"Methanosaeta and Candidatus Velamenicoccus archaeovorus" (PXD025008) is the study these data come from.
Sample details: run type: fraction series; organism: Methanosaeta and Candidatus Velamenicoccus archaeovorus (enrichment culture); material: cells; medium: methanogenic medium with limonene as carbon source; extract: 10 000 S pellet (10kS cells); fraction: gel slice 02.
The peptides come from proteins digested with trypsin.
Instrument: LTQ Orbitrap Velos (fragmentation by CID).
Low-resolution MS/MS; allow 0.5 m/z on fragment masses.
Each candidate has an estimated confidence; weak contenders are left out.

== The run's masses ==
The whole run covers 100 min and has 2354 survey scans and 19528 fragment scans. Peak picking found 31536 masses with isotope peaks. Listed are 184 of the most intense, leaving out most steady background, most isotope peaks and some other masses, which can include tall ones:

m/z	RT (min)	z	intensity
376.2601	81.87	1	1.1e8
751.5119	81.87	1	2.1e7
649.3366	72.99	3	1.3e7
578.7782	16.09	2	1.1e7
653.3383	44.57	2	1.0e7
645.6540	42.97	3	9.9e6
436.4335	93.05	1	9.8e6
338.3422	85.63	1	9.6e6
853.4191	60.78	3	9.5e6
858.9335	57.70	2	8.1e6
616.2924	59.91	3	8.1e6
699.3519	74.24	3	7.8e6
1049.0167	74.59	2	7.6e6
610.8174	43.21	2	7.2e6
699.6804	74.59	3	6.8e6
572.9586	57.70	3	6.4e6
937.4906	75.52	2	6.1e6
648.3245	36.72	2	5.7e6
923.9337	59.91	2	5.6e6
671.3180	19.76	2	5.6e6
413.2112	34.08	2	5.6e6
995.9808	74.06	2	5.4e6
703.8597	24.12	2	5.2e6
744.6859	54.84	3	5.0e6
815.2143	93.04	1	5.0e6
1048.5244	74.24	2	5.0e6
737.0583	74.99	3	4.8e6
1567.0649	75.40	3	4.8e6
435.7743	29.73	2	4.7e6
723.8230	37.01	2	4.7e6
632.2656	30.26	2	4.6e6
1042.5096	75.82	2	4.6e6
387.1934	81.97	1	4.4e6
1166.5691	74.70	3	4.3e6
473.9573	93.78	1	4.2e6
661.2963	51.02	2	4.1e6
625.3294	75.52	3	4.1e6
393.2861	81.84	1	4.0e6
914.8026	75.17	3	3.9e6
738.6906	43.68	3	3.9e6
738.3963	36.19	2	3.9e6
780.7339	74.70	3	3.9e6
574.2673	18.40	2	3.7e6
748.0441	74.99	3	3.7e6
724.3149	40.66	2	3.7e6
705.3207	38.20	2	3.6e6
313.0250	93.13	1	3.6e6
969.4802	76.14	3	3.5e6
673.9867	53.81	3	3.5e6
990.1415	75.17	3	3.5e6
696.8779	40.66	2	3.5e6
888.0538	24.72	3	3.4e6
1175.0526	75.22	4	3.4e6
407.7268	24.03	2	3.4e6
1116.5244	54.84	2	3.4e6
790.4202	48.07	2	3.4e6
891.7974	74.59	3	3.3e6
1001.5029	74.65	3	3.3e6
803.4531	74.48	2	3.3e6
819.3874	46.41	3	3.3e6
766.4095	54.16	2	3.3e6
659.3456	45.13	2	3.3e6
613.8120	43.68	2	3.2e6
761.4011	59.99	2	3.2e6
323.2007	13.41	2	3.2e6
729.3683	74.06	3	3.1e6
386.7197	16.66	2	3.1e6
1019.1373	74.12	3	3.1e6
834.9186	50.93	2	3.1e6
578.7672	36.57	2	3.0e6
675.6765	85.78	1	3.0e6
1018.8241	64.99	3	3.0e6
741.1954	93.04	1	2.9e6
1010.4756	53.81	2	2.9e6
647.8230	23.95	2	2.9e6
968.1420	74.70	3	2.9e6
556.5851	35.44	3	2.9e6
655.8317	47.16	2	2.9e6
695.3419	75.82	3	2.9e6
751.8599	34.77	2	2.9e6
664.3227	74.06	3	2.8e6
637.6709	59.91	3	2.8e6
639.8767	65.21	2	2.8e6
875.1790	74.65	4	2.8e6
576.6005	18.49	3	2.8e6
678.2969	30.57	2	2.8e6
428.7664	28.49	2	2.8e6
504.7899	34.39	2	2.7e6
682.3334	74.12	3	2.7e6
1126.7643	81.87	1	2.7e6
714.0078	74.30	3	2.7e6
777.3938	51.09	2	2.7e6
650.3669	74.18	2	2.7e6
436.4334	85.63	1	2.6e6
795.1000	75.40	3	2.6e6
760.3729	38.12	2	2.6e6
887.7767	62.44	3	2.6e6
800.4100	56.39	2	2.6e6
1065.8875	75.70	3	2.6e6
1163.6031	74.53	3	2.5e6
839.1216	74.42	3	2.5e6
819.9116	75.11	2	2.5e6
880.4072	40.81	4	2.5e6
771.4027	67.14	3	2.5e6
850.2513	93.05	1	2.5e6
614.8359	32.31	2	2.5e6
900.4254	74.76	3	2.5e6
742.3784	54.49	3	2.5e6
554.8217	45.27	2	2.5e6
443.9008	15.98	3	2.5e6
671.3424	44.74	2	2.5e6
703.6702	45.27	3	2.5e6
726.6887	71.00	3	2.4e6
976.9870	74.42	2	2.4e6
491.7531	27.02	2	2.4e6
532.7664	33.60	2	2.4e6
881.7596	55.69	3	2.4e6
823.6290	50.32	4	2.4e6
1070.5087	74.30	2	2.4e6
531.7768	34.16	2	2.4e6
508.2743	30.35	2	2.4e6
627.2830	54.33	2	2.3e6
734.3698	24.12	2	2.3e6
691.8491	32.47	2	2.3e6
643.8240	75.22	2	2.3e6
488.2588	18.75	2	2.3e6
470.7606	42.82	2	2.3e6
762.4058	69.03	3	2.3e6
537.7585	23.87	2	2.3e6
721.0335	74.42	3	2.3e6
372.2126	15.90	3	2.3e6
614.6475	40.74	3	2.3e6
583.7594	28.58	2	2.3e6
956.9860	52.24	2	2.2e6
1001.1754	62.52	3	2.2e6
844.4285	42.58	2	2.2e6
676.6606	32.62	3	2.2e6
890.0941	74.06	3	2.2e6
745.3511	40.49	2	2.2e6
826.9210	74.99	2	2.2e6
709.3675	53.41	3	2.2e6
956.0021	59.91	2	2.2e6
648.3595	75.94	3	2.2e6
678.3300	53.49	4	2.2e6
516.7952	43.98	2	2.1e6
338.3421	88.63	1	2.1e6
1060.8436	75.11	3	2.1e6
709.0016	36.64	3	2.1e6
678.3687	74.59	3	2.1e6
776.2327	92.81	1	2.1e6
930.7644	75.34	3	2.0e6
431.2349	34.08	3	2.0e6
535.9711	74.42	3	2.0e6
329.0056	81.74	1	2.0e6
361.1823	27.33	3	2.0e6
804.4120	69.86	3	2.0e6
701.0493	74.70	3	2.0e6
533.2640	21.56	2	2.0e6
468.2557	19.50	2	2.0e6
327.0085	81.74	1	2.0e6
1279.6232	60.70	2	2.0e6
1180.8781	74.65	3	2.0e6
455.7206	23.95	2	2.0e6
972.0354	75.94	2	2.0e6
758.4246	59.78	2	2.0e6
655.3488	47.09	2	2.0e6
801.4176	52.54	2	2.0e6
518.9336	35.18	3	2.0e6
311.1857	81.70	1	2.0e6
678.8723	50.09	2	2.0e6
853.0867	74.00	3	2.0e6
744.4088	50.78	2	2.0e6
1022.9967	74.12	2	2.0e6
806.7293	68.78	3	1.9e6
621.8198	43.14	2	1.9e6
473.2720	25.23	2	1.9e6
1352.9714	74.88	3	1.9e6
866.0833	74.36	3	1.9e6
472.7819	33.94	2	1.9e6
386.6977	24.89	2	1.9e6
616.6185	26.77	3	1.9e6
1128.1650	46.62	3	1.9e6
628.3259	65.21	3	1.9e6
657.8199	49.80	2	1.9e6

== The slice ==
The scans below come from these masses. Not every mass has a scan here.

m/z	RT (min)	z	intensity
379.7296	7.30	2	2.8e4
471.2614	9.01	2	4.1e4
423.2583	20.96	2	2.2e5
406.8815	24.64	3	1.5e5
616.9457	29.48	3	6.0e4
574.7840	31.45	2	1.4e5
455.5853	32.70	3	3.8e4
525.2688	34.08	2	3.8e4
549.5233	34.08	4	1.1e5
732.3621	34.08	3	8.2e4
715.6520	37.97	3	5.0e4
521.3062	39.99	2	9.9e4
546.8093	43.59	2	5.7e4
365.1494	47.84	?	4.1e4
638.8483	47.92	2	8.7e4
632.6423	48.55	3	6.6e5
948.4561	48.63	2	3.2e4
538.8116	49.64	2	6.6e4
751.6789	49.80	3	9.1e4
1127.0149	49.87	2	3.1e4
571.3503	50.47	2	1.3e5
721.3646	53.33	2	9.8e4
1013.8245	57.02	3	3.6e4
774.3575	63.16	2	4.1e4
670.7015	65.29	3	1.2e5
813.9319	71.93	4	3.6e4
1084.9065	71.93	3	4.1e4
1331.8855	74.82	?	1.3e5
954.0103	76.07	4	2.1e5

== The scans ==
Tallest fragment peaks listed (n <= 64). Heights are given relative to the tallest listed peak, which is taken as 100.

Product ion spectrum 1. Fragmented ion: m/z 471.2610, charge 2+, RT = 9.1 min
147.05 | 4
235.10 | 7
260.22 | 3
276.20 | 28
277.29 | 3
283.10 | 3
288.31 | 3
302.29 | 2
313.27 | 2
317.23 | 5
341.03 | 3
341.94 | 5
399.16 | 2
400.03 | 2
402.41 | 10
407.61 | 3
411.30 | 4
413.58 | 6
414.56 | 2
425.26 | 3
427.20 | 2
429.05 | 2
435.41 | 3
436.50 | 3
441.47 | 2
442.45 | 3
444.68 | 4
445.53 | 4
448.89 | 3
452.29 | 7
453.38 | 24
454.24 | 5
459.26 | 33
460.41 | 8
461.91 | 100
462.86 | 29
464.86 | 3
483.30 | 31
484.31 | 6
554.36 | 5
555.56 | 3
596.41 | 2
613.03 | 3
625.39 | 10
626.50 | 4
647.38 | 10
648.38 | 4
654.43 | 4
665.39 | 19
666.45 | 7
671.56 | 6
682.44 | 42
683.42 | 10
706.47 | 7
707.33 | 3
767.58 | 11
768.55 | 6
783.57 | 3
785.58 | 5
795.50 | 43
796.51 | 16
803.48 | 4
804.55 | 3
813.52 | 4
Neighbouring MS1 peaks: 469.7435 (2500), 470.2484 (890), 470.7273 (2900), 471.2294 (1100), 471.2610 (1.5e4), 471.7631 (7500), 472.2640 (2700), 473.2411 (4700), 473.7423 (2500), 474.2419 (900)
ID: RNPDAAGIK
Certainty: 0.99
Interpreted peaks:
y2: 260.22
y3: 317.23
y5: 459.26
y5 isotope: 460.41
p-H2O++: 461.91
b4: 483.30
b4 isotope: 484.31
b5: 554.36
b6: 625.39
b6 isotope: 626.50
b7-NH3: 665.39
b7-NH3 isotope: 666.45
b7: 682.44
b7 isotope: 683.42
y8-H2O or a8: 767.58
y8: 785.58
b8: 795.50
b8 isotope: 796.51

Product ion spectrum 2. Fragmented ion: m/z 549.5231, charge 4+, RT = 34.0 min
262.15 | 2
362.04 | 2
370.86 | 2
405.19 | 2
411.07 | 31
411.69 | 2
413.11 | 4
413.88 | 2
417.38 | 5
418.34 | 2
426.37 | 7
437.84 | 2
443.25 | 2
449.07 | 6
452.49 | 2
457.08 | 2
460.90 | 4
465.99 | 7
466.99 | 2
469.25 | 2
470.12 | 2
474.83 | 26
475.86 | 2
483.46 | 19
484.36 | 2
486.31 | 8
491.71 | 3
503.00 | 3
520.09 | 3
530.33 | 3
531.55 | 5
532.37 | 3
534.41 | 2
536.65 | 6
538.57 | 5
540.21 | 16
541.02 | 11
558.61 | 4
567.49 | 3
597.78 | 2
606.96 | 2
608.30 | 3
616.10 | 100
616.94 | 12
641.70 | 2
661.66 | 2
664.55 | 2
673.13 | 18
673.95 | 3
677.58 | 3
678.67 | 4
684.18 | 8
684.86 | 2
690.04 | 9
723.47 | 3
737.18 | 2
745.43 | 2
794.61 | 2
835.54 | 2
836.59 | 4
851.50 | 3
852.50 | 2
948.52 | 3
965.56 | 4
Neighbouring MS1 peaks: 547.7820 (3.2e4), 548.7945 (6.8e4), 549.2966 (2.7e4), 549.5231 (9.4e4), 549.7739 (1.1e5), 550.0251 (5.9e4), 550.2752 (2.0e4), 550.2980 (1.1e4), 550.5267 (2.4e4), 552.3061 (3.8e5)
ID: GAQHITDQNPEDKFQPLEK
Certainty: 0.90
Interpreted peaks:
y10+++: 411.07
b9++: 483.46
y4: 486.31
y9++: 567.49
b6: 608.30
y10++: 616.10
y11++: 673.13
y17+++: 690.04
b7: 723.47
y13++: 794.61
b8: 851.50
b9: 965.56

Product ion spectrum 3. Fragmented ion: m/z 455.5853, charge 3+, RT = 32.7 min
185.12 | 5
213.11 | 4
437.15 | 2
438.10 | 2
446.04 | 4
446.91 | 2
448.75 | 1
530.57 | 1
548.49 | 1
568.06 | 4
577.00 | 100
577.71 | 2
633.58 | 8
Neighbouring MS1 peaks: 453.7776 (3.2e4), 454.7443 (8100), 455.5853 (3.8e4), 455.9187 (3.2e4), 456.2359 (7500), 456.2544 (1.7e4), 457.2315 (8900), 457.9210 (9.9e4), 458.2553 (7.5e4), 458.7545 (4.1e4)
ID: VIGSGKDAYDIVK
Certainty: 0.90
Interpreted peaks:
a2: 185.12
b2: 213.11
b9-H2O++: 437.15
b9++: 446.04
y11++: 577.00
y12++: 633.58

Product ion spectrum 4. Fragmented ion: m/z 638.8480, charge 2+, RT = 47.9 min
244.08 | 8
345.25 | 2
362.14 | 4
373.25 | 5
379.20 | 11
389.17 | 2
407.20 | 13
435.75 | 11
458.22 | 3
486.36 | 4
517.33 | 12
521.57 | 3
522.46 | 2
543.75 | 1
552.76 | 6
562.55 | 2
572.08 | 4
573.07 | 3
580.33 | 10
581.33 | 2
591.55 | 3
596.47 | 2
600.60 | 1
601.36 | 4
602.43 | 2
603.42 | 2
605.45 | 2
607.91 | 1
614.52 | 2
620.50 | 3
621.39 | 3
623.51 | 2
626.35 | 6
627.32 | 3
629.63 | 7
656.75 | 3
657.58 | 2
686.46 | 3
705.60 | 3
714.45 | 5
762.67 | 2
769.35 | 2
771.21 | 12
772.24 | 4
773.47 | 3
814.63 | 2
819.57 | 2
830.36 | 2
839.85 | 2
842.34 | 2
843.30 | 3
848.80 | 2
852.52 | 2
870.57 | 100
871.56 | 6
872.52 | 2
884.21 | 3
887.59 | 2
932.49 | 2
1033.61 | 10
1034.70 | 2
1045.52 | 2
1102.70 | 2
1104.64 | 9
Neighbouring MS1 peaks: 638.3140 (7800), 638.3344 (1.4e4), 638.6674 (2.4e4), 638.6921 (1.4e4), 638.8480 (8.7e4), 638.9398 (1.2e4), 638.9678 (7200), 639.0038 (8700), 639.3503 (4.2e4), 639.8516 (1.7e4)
ID: TAAYPTDVIGLR
Certainty: 0.99
Interpreted peaks:
b3: 244.08
y3: 345.25
a4: 379.20
b4-H2O: 389.17
b4: 407.20
y8++: 435.75
y4: 458.22
b5-H2O: 486.36
y9++: 517.33
y8-H2O: 852.52
y8: 870.57
y8 isotope: 871.56
b9: 932.49
y9: 1033.61
y9 isotope: 1034.70
b11: 1102.70
y10: 1104.64

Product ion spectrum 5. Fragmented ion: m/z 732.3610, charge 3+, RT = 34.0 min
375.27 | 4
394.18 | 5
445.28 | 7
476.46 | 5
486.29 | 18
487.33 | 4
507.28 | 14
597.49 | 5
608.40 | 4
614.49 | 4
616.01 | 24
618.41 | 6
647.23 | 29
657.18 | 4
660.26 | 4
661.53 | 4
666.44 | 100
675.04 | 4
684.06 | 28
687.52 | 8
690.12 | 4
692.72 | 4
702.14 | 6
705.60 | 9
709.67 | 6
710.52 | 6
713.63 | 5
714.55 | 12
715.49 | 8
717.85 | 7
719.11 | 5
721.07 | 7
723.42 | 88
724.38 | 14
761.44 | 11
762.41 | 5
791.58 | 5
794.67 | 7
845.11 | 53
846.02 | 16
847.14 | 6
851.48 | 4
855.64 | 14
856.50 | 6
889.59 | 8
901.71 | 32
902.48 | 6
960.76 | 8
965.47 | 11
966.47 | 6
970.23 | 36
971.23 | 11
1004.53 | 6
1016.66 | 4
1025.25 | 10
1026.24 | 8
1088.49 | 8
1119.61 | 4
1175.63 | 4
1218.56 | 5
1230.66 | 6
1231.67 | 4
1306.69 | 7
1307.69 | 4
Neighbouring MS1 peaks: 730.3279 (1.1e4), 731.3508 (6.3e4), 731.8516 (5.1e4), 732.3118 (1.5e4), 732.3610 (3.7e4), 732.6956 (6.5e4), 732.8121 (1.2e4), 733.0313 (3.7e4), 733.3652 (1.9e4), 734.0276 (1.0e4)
The same neutral mass as scan 2, in a different charge state and at about the same time. Recurring here: that scan's b6, b7, b8, b9, y4 and y10++.
ID: GAQHITDQNPEDKFQPLEK
Certainty: 0.99
Interpreted peaks:
b4: 394.18
y7++: 445.28
y4: 486.29
y4 isotope: 487.33
b5: 507.28
b6: 608.40
y5: 614.49
y10++: 616.01
y16+++: 647.23
b13++: 717.85
b7: 723.42
b7 isotope: 724.38
y6: 761.44
y6 isotope: 762.41
b14++: 791.58
y14++: 845.11
b8: 851.48
b15++: 855.64
y7: 889.59
y15++: 901.71
b9: 965.47
b9 isotope: 966.47
y16++: 970.23
y8: 1004.53
b18++ or y17-H2O++: 1025.25
y10: 1230.66
y10 isotope: 1231.67
b12: 1306.69
b12 isotope: 1307.69

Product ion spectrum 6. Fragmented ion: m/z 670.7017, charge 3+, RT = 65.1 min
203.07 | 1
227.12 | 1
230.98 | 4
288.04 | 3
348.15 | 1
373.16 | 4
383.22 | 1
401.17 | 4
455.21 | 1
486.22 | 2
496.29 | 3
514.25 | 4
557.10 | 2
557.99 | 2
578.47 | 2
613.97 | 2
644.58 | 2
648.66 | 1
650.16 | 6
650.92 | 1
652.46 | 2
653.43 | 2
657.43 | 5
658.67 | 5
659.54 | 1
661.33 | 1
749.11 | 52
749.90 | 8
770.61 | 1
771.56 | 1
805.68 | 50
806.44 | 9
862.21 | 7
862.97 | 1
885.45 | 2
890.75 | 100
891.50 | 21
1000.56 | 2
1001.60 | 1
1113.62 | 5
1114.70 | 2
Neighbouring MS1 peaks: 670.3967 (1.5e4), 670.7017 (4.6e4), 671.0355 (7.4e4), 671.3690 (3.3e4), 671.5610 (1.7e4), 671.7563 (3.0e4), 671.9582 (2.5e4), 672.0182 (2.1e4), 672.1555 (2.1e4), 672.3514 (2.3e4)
ID: TEGIIPALESSHALAYLPK
Certainty: 0.90
Interpreted peaks:
b2: 230.98
b3: 288.04
a4: 373.16
b4: 401.17
b5-H2O: 496.29
b5: 514.25
y14++: 749.11
y15++: 805.68
y16++: 862.21
y17++: 890.75

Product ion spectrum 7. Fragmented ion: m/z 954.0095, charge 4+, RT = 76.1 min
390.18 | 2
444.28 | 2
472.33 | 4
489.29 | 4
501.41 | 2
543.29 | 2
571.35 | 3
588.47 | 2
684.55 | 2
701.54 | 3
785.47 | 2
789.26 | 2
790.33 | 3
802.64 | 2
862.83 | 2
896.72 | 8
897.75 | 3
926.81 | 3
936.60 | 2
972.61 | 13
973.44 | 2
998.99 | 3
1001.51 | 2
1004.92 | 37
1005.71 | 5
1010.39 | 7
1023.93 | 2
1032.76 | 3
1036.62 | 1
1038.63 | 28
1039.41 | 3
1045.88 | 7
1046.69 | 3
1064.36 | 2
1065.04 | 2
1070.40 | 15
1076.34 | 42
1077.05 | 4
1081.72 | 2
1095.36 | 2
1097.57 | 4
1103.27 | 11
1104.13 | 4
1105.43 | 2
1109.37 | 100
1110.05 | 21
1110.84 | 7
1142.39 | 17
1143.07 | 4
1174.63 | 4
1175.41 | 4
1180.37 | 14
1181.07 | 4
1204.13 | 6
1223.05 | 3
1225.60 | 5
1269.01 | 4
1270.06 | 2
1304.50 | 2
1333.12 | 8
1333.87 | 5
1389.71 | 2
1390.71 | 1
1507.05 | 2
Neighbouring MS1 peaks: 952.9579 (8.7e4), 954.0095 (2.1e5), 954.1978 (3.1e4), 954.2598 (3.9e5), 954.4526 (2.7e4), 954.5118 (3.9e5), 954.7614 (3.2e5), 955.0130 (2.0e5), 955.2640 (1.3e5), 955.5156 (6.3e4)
ID: FGANVVLTPHLGASTEEAQVNVAIEIAHQISDALLGK
Certainty: 0.99
Interpreted peaks:
b4: 390.18
b5: 489.29
y5: 501.41
b6-NH3: 571.35
b6: 588.47
b7: 701.54
y17++: 896.72
y28+++: 972.61
y29+++: 1004.92
y19++: 1010.39
y30+++: 1038.63
y20++: 1045.88
y31-NH3+++ or y31-H2O+++: 1070.40
y31+++: 1076.34
y10: 1081.72
y32-H2O+++ or y32-NH3+++: 1103.27
y21++: 1110.05
y33+++: 1142.39
y22++: 1174.63
y34+++: 1180.37
y24++: 1269.01
y25++: 1304.50

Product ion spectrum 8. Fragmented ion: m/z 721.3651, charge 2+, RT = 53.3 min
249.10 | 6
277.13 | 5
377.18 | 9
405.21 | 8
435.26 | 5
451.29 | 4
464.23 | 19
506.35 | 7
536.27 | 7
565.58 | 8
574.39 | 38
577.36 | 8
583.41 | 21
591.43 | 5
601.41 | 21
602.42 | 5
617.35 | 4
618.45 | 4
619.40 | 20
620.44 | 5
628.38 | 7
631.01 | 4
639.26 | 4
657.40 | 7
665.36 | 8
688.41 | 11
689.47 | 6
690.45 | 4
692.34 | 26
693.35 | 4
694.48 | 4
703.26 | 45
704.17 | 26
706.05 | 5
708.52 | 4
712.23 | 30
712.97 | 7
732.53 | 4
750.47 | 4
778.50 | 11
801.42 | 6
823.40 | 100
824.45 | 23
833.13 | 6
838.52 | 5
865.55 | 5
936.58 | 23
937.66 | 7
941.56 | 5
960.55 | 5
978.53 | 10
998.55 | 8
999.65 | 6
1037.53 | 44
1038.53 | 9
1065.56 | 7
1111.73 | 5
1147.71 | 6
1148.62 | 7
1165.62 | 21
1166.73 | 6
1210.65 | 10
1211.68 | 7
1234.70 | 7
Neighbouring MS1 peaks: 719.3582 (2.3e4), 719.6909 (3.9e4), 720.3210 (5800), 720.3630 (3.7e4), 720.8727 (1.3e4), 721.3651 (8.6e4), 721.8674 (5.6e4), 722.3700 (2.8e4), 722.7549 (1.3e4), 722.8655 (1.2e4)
ID: YLQTLMDISTEK
Certainty: 0.99
Interpreted peaks:
a2: 249.10
b2: 277.13
y3: 377.18
b3: 405.21
y4: 464.23
b4: 506.35
y10-H2O++: 574.39
y5: 577.36
y10++: 583.41
a5: 591.43
b5-H2O: 601.41
b5: 619.40
b5 isotope: 620.44
y6: 692.34
y6 isotope: 693.35
p-H2O++: 712.23
b6-H2O: 732.53
b6: 750.47
y7: 823.40
y7 isotope: 824.45
b7: 865.55
y8: 936.58
y8 isotope: 937.66
b8-H2O: 960.55
b8: 978.53
y9: 1037.53
y9 isotope: 1038.53
b9: 1065.56
y10: 1165.62

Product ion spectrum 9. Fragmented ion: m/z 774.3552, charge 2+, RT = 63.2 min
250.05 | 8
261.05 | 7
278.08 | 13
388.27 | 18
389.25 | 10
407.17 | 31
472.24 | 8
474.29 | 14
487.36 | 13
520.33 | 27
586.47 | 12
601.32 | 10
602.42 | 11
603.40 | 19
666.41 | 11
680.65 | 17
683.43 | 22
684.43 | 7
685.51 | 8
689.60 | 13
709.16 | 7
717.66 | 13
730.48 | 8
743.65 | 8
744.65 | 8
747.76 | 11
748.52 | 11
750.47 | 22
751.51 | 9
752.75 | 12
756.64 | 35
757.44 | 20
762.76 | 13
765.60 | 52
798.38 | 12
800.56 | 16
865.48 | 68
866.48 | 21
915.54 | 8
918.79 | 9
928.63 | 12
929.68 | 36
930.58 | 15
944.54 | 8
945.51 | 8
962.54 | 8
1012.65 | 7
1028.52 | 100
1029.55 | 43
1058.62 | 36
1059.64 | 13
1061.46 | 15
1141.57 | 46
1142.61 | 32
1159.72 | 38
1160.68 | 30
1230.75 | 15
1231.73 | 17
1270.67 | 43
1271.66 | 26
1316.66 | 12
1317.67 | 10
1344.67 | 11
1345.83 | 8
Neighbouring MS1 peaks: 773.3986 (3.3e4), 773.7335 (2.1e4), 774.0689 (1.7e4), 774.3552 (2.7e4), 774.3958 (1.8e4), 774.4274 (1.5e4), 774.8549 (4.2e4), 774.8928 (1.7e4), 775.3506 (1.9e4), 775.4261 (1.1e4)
ID: NYELYDFEELGR
Certainty: 0.99
Interpreted peaks:
a2: 250.05
b2-NH3: 261.05
b2: 278.08
b3: 407.17
y4: 474.29
b4: 520.33
y5: 603.40
b5-NH3: 666.41
b5: 683.43
b5 isotope: 684.43
y11++: 717.66
y6: 750.47
y6 isotope: 751.51
p-H2O++: 765.60
b6: 798.38
y7: 865.48
y7 isotope: 866.48
b7: 945.51
y8: 1028.52
y8 isotope: 1029.55
y9: 1141.57
y9 isotope: 1142.61
y10: 1270.67
y10 isotope: 1271.66
b10: 1316.66
b10 isotope: 1317.67

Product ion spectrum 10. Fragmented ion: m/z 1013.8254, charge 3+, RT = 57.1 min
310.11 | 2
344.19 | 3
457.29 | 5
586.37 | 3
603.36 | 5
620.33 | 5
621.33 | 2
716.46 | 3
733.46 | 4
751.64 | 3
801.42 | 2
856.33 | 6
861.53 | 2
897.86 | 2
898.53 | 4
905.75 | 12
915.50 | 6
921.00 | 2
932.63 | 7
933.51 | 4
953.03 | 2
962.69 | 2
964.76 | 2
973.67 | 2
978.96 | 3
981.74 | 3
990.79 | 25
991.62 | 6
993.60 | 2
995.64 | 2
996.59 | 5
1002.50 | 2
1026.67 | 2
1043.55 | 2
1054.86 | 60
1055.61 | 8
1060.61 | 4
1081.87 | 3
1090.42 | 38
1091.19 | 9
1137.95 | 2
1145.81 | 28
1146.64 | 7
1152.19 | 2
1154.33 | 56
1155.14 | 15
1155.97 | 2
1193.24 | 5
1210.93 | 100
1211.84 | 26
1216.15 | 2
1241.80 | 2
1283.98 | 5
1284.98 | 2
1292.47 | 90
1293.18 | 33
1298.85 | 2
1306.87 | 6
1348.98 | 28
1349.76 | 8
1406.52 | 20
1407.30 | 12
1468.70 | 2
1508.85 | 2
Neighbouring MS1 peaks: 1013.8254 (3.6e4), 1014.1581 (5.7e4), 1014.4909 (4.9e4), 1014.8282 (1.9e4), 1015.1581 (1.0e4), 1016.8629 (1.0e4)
ID: NNDLYIQAGAGIVSDSDPAKEYQETVNK
Certainty: 0.90
Interpreted peaks:
b3: 344.19
b4: 457.29
b5: 620.33
b5 isotope: 621.33
b6-NH3: 716.46
b6: 733.46
b7: 861.53
y16++: 905.75
b8-NH3: 915.50
b8: 932.63
b8 isotope: 933.51
y18++: 990.79
b10-NH3: 1043.55
y20++: 1054.86
b10: 1060.61
y21++: 1090.42
y22++: 1154.33
y23++: 1210.93
y24++: 1292.47
y25++: 1348.98
y26++: 1406.52
y13: 1508.85

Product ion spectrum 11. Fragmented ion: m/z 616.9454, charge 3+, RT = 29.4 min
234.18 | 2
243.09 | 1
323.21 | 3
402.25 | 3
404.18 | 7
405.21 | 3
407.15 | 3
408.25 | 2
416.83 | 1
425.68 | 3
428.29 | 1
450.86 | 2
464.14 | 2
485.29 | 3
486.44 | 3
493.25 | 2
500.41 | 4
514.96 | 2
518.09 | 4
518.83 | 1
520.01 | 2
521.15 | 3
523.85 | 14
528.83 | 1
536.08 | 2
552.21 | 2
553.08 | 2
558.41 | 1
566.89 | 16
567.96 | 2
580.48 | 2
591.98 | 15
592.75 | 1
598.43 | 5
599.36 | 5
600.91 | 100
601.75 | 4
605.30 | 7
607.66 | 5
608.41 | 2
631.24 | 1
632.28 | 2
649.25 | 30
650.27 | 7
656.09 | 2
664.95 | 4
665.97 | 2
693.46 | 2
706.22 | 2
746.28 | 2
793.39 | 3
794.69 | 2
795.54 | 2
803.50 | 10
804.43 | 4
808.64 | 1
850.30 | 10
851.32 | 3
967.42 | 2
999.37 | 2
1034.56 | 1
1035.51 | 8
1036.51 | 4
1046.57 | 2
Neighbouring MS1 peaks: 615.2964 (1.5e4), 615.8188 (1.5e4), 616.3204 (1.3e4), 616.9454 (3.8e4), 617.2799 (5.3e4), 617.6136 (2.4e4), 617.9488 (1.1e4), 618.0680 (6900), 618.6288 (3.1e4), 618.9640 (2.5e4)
ID: not identified

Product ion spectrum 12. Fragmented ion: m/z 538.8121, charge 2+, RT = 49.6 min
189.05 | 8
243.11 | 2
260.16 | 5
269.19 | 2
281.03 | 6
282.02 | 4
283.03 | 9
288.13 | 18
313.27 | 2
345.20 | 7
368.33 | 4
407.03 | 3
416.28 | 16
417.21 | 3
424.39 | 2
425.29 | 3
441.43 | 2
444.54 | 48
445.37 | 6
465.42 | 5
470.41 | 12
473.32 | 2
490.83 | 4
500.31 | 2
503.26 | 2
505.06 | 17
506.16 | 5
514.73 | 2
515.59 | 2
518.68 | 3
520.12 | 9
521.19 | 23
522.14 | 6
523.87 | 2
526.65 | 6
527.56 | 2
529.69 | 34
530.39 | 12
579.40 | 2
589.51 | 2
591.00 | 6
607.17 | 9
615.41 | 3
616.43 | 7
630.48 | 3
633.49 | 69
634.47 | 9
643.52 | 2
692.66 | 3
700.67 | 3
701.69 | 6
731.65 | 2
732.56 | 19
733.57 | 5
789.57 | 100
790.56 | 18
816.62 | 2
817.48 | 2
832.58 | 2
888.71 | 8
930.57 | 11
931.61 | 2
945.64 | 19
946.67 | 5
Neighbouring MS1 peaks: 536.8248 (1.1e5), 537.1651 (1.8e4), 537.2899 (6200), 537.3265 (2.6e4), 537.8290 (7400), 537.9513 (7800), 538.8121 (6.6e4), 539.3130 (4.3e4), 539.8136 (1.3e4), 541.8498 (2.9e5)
ID: MGVGVYPLIK
Certainty: 0.99
Interpreted peaks:
b2: 189.05
b3: 288.13
b4: 345.20
a5: 416.28
y4: 470.41
y9++: 473.32
p-H2O++: 529.69
a6: 579.40
y5-H2O: 615.41
y5-NH3: 616.43
y5: 633.49
y5 isotope: 634.47
y6: 732.56
y6 isotope: 733.57
y7: 789.57
y7 isotope: 790.56
y8: 888.71
b9: 930.57
b9 isotope: 931.61
y9: 945.64
y9 isotope: 946.67

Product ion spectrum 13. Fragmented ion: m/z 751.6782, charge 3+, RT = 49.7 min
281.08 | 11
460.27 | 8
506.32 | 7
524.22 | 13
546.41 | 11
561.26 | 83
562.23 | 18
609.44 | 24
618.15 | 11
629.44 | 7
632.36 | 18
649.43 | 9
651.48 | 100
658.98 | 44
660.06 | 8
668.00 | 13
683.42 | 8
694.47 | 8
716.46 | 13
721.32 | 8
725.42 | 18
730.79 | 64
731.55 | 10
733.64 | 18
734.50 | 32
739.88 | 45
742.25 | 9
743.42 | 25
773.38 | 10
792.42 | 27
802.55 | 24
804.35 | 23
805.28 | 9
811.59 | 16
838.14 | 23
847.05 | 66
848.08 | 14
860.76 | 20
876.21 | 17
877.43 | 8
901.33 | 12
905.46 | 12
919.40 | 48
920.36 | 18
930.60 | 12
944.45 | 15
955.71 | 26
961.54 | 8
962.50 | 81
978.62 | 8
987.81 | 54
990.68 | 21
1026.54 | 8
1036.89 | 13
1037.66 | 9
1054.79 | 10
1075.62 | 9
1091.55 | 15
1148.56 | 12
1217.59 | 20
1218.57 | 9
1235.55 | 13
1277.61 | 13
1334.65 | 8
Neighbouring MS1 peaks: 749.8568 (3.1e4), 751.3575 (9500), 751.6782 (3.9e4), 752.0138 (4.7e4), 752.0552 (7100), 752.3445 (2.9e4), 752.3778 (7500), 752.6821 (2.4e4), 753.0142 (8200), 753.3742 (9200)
ID: YPLVDGQGNFGSVDGDAPAAM[Oxidation]R
Certainty: 0.90
Interpreted peaks:
y9++: 460.27
y5: 561.26
y5 isotope: 562.23
b12-H2O++: 609.44
b12++: 618.15
y6: 632.36
b13-H2O++: 658.98
b13++: 668.00
b14-H2O++: 716.46
b14++: 725.42
b7: 773.38
b16-H2O++ or a8: 802.55
y8: 804.35
y8 isotope: 805.28
b16++: 811.59
b17-H2O++: 838.14
b17++: 847.05
y9-H2O: 901.33
y9: 919.40
y9 isotope: 920.36
b9: 944.45
b10: 1091.55
b11: 1148.56
b12-H2O: 1217.59
b12-H2O isotope: 1218.57
b12: 1235.55
b13: 1334.65

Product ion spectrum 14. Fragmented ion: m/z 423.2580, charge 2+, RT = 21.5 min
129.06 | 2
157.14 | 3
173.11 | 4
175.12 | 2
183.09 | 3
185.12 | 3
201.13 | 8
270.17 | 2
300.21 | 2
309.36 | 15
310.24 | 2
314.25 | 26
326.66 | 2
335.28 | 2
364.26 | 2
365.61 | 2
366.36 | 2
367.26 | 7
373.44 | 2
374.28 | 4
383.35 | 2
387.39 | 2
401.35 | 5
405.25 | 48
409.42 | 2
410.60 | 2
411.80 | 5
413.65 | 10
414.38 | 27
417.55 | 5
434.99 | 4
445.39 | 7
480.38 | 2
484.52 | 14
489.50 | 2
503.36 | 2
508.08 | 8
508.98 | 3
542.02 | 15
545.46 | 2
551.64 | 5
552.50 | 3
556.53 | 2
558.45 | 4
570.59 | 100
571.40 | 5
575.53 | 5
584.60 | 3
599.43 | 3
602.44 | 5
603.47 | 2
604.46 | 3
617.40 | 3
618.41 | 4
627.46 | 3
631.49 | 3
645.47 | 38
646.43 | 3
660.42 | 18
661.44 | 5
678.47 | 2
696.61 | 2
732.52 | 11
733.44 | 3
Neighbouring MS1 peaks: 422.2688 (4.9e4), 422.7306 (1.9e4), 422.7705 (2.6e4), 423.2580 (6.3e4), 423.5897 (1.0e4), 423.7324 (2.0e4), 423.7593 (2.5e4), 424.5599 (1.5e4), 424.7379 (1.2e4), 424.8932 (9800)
ID: ISSIAGVAK
Certainty: 0.85
Interpreted peaks:
y7-H2O++: 314.25
y4: 374.28
b4: 401.35
p-H2O++: 414.38
y5: 445.39
y6: 558.45
y7-H2O: 627.46
y7: 645.47
y7 isotope: 646.43
y8: 732.52
y8 isotope: 733.44

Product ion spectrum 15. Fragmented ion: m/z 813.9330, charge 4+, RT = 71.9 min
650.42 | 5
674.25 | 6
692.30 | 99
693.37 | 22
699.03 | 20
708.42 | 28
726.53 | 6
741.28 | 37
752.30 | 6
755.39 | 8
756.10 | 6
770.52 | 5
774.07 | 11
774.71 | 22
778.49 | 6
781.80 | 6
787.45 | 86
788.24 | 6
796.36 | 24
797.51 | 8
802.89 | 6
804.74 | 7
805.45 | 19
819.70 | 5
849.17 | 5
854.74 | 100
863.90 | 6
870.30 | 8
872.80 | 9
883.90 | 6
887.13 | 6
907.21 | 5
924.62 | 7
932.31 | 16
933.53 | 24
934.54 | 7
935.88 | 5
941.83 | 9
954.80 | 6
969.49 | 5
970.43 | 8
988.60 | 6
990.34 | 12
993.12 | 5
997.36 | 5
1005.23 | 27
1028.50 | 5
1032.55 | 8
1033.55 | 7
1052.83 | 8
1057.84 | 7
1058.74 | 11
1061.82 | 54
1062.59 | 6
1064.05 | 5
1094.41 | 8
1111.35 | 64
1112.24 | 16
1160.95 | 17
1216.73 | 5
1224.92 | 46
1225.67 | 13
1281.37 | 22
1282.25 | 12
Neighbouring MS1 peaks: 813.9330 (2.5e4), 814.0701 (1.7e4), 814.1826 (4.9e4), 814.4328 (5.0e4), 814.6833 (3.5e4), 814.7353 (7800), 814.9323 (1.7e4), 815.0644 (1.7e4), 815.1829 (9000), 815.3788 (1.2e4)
ID: IDQFGVREPLIQIQGADQIVVQLPGM[Oxidation]TDR
Certainty: 0.90
Interpreted peaks:
y6: 692.30
y6 isotope: 693.37
b12++: 699.03
b13++: 755.39
y7-H2O: 787.45
y7: 805.45
b14++: 819.70
y16++: 872.80
b17-H2O++: 932.31
y8: 933.53
y8 isotope: 934.54
y18++: 993.12
b18++: 1005.23
y9: 1032.55
b19++: 1061.82
b20++: 1111.35
b21++: 1160.95
b22++: 1224.92
b23++: 1281.37

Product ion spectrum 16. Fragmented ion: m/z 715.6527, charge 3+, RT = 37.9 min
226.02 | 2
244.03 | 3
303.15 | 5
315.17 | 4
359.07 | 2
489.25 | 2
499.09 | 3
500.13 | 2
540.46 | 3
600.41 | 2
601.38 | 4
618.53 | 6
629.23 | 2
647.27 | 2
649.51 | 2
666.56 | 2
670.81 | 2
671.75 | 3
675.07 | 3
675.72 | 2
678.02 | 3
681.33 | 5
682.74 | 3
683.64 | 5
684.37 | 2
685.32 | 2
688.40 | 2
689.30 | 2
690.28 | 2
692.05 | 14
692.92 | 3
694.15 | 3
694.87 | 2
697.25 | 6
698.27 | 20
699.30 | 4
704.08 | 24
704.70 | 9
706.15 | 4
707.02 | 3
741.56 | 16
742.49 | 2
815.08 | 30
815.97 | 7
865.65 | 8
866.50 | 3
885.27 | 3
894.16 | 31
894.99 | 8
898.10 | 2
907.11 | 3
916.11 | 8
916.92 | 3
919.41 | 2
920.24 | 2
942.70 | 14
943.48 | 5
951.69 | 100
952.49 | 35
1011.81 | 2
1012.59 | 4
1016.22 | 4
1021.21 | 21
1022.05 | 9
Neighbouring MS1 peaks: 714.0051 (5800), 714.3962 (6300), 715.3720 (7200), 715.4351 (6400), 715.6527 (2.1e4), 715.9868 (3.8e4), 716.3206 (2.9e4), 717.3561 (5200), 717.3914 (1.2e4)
ID: NEDGTFVM[Oxidation]GVNEDKYDPAK
Certainty: 0.99
Interpreted peaks:
b2: 244.03
y3: 315.17
y9++: 540.46
y11++: 618.53
y12++: 692.05
b13-H2O++: 704.08
y13++: 741.56
y14++: 815.08
y15++: 865.65
y16++: 894.16
b16++: 916.11
y17-H2O++: 942.70
y17++: 951.69

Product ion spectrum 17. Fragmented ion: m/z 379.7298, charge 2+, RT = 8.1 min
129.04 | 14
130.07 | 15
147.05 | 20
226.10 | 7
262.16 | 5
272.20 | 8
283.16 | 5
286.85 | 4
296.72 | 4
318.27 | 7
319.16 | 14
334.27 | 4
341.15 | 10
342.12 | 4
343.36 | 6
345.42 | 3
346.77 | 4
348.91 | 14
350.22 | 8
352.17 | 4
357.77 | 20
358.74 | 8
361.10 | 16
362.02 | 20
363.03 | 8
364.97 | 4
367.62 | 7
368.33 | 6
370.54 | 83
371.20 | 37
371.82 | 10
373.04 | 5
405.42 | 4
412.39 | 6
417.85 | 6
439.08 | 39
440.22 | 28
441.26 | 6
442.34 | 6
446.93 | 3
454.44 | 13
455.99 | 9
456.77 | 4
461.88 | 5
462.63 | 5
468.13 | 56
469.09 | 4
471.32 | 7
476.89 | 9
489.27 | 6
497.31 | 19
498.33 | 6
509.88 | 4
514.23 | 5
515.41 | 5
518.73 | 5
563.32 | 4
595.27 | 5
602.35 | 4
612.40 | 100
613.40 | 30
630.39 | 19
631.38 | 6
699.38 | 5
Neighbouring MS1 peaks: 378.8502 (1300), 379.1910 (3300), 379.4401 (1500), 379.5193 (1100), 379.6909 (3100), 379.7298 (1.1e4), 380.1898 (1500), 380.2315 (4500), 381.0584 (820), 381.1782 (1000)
ID: RLAVGDK
Certainty: 0.99
Interpreted peaks:
a1 or y1-H2O: 129.04
y1-NH3: 130.07
y1: 147.05
y2: 262.16
y3: 319.16
b3: 341.15
p-H2O++: 370.54
y5-H2O: 471.32
y5: 489.27
b5: 497.31
b5 isotope: 498.33
b6-NH3: 595.27
y6: 602.35
b6: 612.40
b6 isotope: 613.40

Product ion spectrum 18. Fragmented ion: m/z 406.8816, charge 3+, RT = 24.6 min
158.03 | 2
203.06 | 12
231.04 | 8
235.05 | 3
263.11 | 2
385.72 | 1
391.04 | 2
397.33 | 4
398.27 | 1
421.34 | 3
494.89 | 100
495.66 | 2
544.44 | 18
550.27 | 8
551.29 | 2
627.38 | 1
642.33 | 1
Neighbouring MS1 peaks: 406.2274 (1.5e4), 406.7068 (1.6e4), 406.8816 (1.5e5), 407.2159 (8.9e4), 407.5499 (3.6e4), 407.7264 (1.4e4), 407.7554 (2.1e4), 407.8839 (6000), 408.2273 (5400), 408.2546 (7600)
ID: MVFAKPEGPSR
Certainty: 0.95
Interpreted peaks:
y1-NH3: 158.03
a2: 203.06
b2: 231.04
y9++: 494.89
y10++: 544.44
y6: 642.33

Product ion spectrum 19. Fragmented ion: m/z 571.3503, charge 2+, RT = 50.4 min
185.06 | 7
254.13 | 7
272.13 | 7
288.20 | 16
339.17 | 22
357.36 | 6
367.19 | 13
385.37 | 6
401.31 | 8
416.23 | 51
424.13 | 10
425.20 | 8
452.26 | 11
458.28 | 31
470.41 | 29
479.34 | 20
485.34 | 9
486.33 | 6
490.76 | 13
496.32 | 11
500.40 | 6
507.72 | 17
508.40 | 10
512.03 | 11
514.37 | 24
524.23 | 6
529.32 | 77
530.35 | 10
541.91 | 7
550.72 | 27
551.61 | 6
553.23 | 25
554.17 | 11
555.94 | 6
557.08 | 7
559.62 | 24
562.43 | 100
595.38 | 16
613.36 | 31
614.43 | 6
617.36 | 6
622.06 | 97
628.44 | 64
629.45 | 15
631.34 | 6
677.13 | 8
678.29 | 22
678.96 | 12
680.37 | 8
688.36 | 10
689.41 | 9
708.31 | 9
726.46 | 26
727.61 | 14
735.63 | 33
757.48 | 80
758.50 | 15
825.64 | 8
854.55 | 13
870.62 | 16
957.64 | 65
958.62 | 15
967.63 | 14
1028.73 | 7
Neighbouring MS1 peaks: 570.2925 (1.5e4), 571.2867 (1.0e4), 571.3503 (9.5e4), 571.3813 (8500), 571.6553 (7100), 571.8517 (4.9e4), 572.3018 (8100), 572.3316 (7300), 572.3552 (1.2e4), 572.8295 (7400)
ID: IASLEVIQIR
Certainty: 0.99
Interpreted peaks:
b2: 185.06
b3-H2O: 254.13
b3: 272.13
y2: 288.20
a4: 357.36
b4-H2O: 367.19
b4: 385.37
y3: 416.23
y8++: 479.34
b5-H2O: 496.32
b5: 514.37
y4: 529.32
y4 isotope: 530.35
p-H2O++: 562.43
b6-H2O: 595.38
b6: 613.36
b6 isotope: 614.43
y5: 628.44
y5 isotope: 629.45
b7: 726.46
b7 isotope: 727.61
y6: 757.48
y6 isotope: 758.50
b8: 854.55
y7: 870.62
y8: 957.64
y8 isotope: 958.62
b9: 967.63
y9: 1028.73

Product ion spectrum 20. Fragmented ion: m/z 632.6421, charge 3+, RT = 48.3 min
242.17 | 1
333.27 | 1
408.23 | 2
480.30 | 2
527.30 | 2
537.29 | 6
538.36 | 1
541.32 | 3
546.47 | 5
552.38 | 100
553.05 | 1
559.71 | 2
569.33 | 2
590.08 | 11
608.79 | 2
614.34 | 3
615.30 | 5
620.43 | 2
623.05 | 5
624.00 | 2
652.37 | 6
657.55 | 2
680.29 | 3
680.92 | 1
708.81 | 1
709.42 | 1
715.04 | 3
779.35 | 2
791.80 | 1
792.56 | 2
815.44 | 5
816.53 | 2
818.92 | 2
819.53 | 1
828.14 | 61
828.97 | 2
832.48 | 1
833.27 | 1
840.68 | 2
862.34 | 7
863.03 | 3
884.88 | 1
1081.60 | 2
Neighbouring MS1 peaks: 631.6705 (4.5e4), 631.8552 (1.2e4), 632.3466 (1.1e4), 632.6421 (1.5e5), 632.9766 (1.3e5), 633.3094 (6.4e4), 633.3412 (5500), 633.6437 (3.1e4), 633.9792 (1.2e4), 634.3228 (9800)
ID: AGLPEDGKVDVYDGFTGR
Certainty: 0.99
Interpreted peaks:
y7++: 408.23
y4: 480.30
y5: 537.29
y5 isotope: 538.36
b11++: 541.32
y15+++: 552.38
y16+++: 590.08
b12++: 623.05
y6: 652.37
y12++: 657.55
b13++: 680.29
y13++: 715.04
y7: 815.44
y7 isotope: 816.53
y15++: 828.14
b11: 1081.60

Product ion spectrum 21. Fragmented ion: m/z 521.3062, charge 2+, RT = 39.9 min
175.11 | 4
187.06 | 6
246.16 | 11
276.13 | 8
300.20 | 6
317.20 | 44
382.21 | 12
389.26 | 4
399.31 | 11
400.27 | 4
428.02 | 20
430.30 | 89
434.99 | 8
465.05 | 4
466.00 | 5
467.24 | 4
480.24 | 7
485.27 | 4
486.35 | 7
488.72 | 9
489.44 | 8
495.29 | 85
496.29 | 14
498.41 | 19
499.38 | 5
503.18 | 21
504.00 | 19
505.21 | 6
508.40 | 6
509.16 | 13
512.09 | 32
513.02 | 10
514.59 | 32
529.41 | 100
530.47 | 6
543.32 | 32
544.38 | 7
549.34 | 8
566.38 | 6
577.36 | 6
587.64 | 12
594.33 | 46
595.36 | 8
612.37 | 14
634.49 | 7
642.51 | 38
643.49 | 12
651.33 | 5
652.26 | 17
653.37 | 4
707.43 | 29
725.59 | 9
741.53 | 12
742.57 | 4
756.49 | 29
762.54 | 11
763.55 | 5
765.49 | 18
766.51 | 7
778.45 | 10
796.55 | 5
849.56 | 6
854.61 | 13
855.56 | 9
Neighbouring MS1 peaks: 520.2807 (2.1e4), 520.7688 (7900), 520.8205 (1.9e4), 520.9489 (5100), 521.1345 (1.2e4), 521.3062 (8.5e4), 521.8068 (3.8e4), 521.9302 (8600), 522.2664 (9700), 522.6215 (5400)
ID: EGVNLVIAAR
Certainty: 0.99
Interpreted peaks:
y1: 175.11
b2: 187.06
y2: 246.16
y3-NH3: 300.20
y3: 317.20
b4-H2O: 382.21
y4: 430.30
a5: 485.27
b5-H2O: 495.29
p-H2O++: 512.09
y5: 529.41
y5 isotope: 530.47
b6-H2O: 594.33
b6: 612.37
y6: 642.51
y6 isotope: 643.49
b7-H2O: 707.43
b7: 725.59
y7: 756.49
b8-H2O: 778.45
b8: 796.55
b9-H2O: 849.56
y8: 855.56

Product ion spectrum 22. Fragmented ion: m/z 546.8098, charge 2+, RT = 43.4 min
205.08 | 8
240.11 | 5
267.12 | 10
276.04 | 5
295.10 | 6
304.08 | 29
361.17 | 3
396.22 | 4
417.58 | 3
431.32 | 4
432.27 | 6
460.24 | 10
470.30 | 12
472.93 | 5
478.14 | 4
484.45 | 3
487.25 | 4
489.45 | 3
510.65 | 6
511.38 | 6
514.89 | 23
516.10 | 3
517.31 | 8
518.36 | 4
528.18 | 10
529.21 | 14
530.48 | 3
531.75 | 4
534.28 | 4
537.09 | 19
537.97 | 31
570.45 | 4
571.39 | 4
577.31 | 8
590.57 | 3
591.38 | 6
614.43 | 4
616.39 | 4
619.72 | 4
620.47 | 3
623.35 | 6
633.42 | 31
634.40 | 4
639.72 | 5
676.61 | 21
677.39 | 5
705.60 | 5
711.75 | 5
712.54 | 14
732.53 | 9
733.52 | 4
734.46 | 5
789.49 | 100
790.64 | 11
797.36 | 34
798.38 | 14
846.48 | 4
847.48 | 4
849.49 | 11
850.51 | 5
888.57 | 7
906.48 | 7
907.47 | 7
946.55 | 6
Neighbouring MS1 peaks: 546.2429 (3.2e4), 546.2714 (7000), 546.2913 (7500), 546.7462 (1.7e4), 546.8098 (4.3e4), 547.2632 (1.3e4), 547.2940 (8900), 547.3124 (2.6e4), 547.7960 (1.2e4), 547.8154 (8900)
Compared with scan 12, this peptide measures about 16.00 Da heavier. Recurring here: scan 12's y4, y5, y6, y7 and y8. Moved by the same mass: that scan's b2 to 205.08, b3 to 304.08, b4 to 361.17, b9 to 946.55.
ID: M[Oxidation]GVGVYPLIK
Certainty: 0.99
Interpreted peaks:
b2: 205.08
b3: 304.08
b4: 361.17
a5: 432.27
b5: 460.24
y4: 470.30
p-H2O++: 537.97
y5-NH3: 616.39
b6: 623.35
y5: 633.42
y5 isotope: 634.40
y6: 732.53
y6 isotope: 733.52
y7: 789.49
y7 isotope: 790.64
y8: 888.57
b9: 946.55

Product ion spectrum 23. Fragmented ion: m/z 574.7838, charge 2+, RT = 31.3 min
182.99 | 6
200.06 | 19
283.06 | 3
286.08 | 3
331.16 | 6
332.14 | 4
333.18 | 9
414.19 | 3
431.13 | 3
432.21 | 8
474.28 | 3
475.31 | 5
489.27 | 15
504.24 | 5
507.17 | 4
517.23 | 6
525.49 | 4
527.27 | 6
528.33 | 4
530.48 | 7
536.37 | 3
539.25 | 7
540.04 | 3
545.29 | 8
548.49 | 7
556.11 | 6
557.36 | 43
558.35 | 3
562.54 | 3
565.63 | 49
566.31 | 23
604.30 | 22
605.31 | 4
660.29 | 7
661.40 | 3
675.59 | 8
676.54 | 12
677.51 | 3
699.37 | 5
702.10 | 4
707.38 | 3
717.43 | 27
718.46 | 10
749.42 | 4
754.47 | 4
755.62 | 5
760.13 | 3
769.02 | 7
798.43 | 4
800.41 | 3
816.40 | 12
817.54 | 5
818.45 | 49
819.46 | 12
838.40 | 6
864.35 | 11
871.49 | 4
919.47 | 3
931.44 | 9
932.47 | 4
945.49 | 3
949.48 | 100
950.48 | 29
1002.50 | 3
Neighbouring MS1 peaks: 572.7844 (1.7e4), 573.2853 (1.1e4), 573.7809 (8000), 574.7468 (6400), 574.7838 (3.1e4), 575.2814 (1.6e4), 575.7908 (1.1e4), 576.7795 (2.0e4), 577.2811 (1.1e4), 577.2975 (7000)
ID: AQMTLDGVGEK
Certainty: 0.99
Interpreted peaks:
b2-NH3: 182.99
b2: 200.06
b3: 331.16
y3: 333.18
y5: 489.27
b5-H2O: 527.27
y10++: 539.25
b5: 545.29
p-H2O++: 565.63
y6: 604.30
y6 isotope: 605.31
b6: 660.29
b6 isotope: 661.40
y7: 717.43
y7 isotope: 718.46
b8-H2O: 798.43
y8-H2O: 800.41
b8: 816.40
b8 isotope: 817.54
y8: 818.45
y8 isotope: 819.46
y9-H2O: 931.44
y9: 949.48
y9 isotope: 950.48
b10: 1002.50

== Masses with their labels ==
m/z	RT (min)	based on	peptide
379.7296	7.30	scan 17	RLAVGDK
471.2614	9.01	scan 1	RNPDAAGIK
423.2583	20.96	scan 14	ISSIAGVAK
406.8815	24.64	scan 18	MVFAKPEGPSR
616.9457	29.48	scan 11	not assigned
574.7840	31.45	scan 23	AQMTLDGVGEK
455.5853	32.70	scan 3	VIGSGKDAYDIVK
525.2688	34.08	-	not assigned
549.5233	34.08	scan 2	GAQHITDQNPEDKFQPLEK
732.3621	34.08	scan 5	GAQHITDQNPEDKFQPLEK
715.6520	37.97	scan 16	NEDGTFVM[Oxidation]GVNEDKYDPAK
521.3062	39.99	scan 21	EGVNLVIAAR
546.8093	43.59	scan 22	M[Oxidation]GVGVYPLIK
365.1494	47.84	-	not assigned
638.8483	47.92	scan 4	TAAYPTDVIGLR
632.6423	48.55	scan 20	AGLPEDGKVDVYDGFTGR
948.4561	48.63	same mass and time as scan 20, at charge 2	AGLPEDGKVDVYDGFTGR
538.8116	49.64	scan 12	MGVGVYPLIK
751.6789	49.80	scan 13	YPLVDGQGNFGSVDGDAPAAM[Oxidation]R
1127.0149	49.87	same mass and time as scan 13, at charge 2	YPLVDGQGNFGSVDGDAPAAM[Oxidation]R
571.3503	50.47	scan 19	IASLEVIQIR
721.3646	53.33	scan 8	YLQTLMDISTEK
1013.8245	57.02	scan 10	NNDLYIQAGAGIVSDSDPAKEYQETVNK
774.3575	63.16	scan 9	NYELYDFEELGR
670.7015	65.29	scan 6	TEGIIPALESSHALAYLPK
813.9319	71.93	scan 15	IDQFGVREPLIQIQGADQIVVQLPGM[Oxidation]TDR
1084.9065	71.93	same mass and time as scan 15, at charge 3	IDQFGVREPLIQIQGADQIVVQLPGM[Oxidation]TDR
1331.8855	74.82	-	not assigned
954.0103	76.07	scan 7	FGANVVLTPHLGASTEEAQVNVAIEIAHQISDALLGK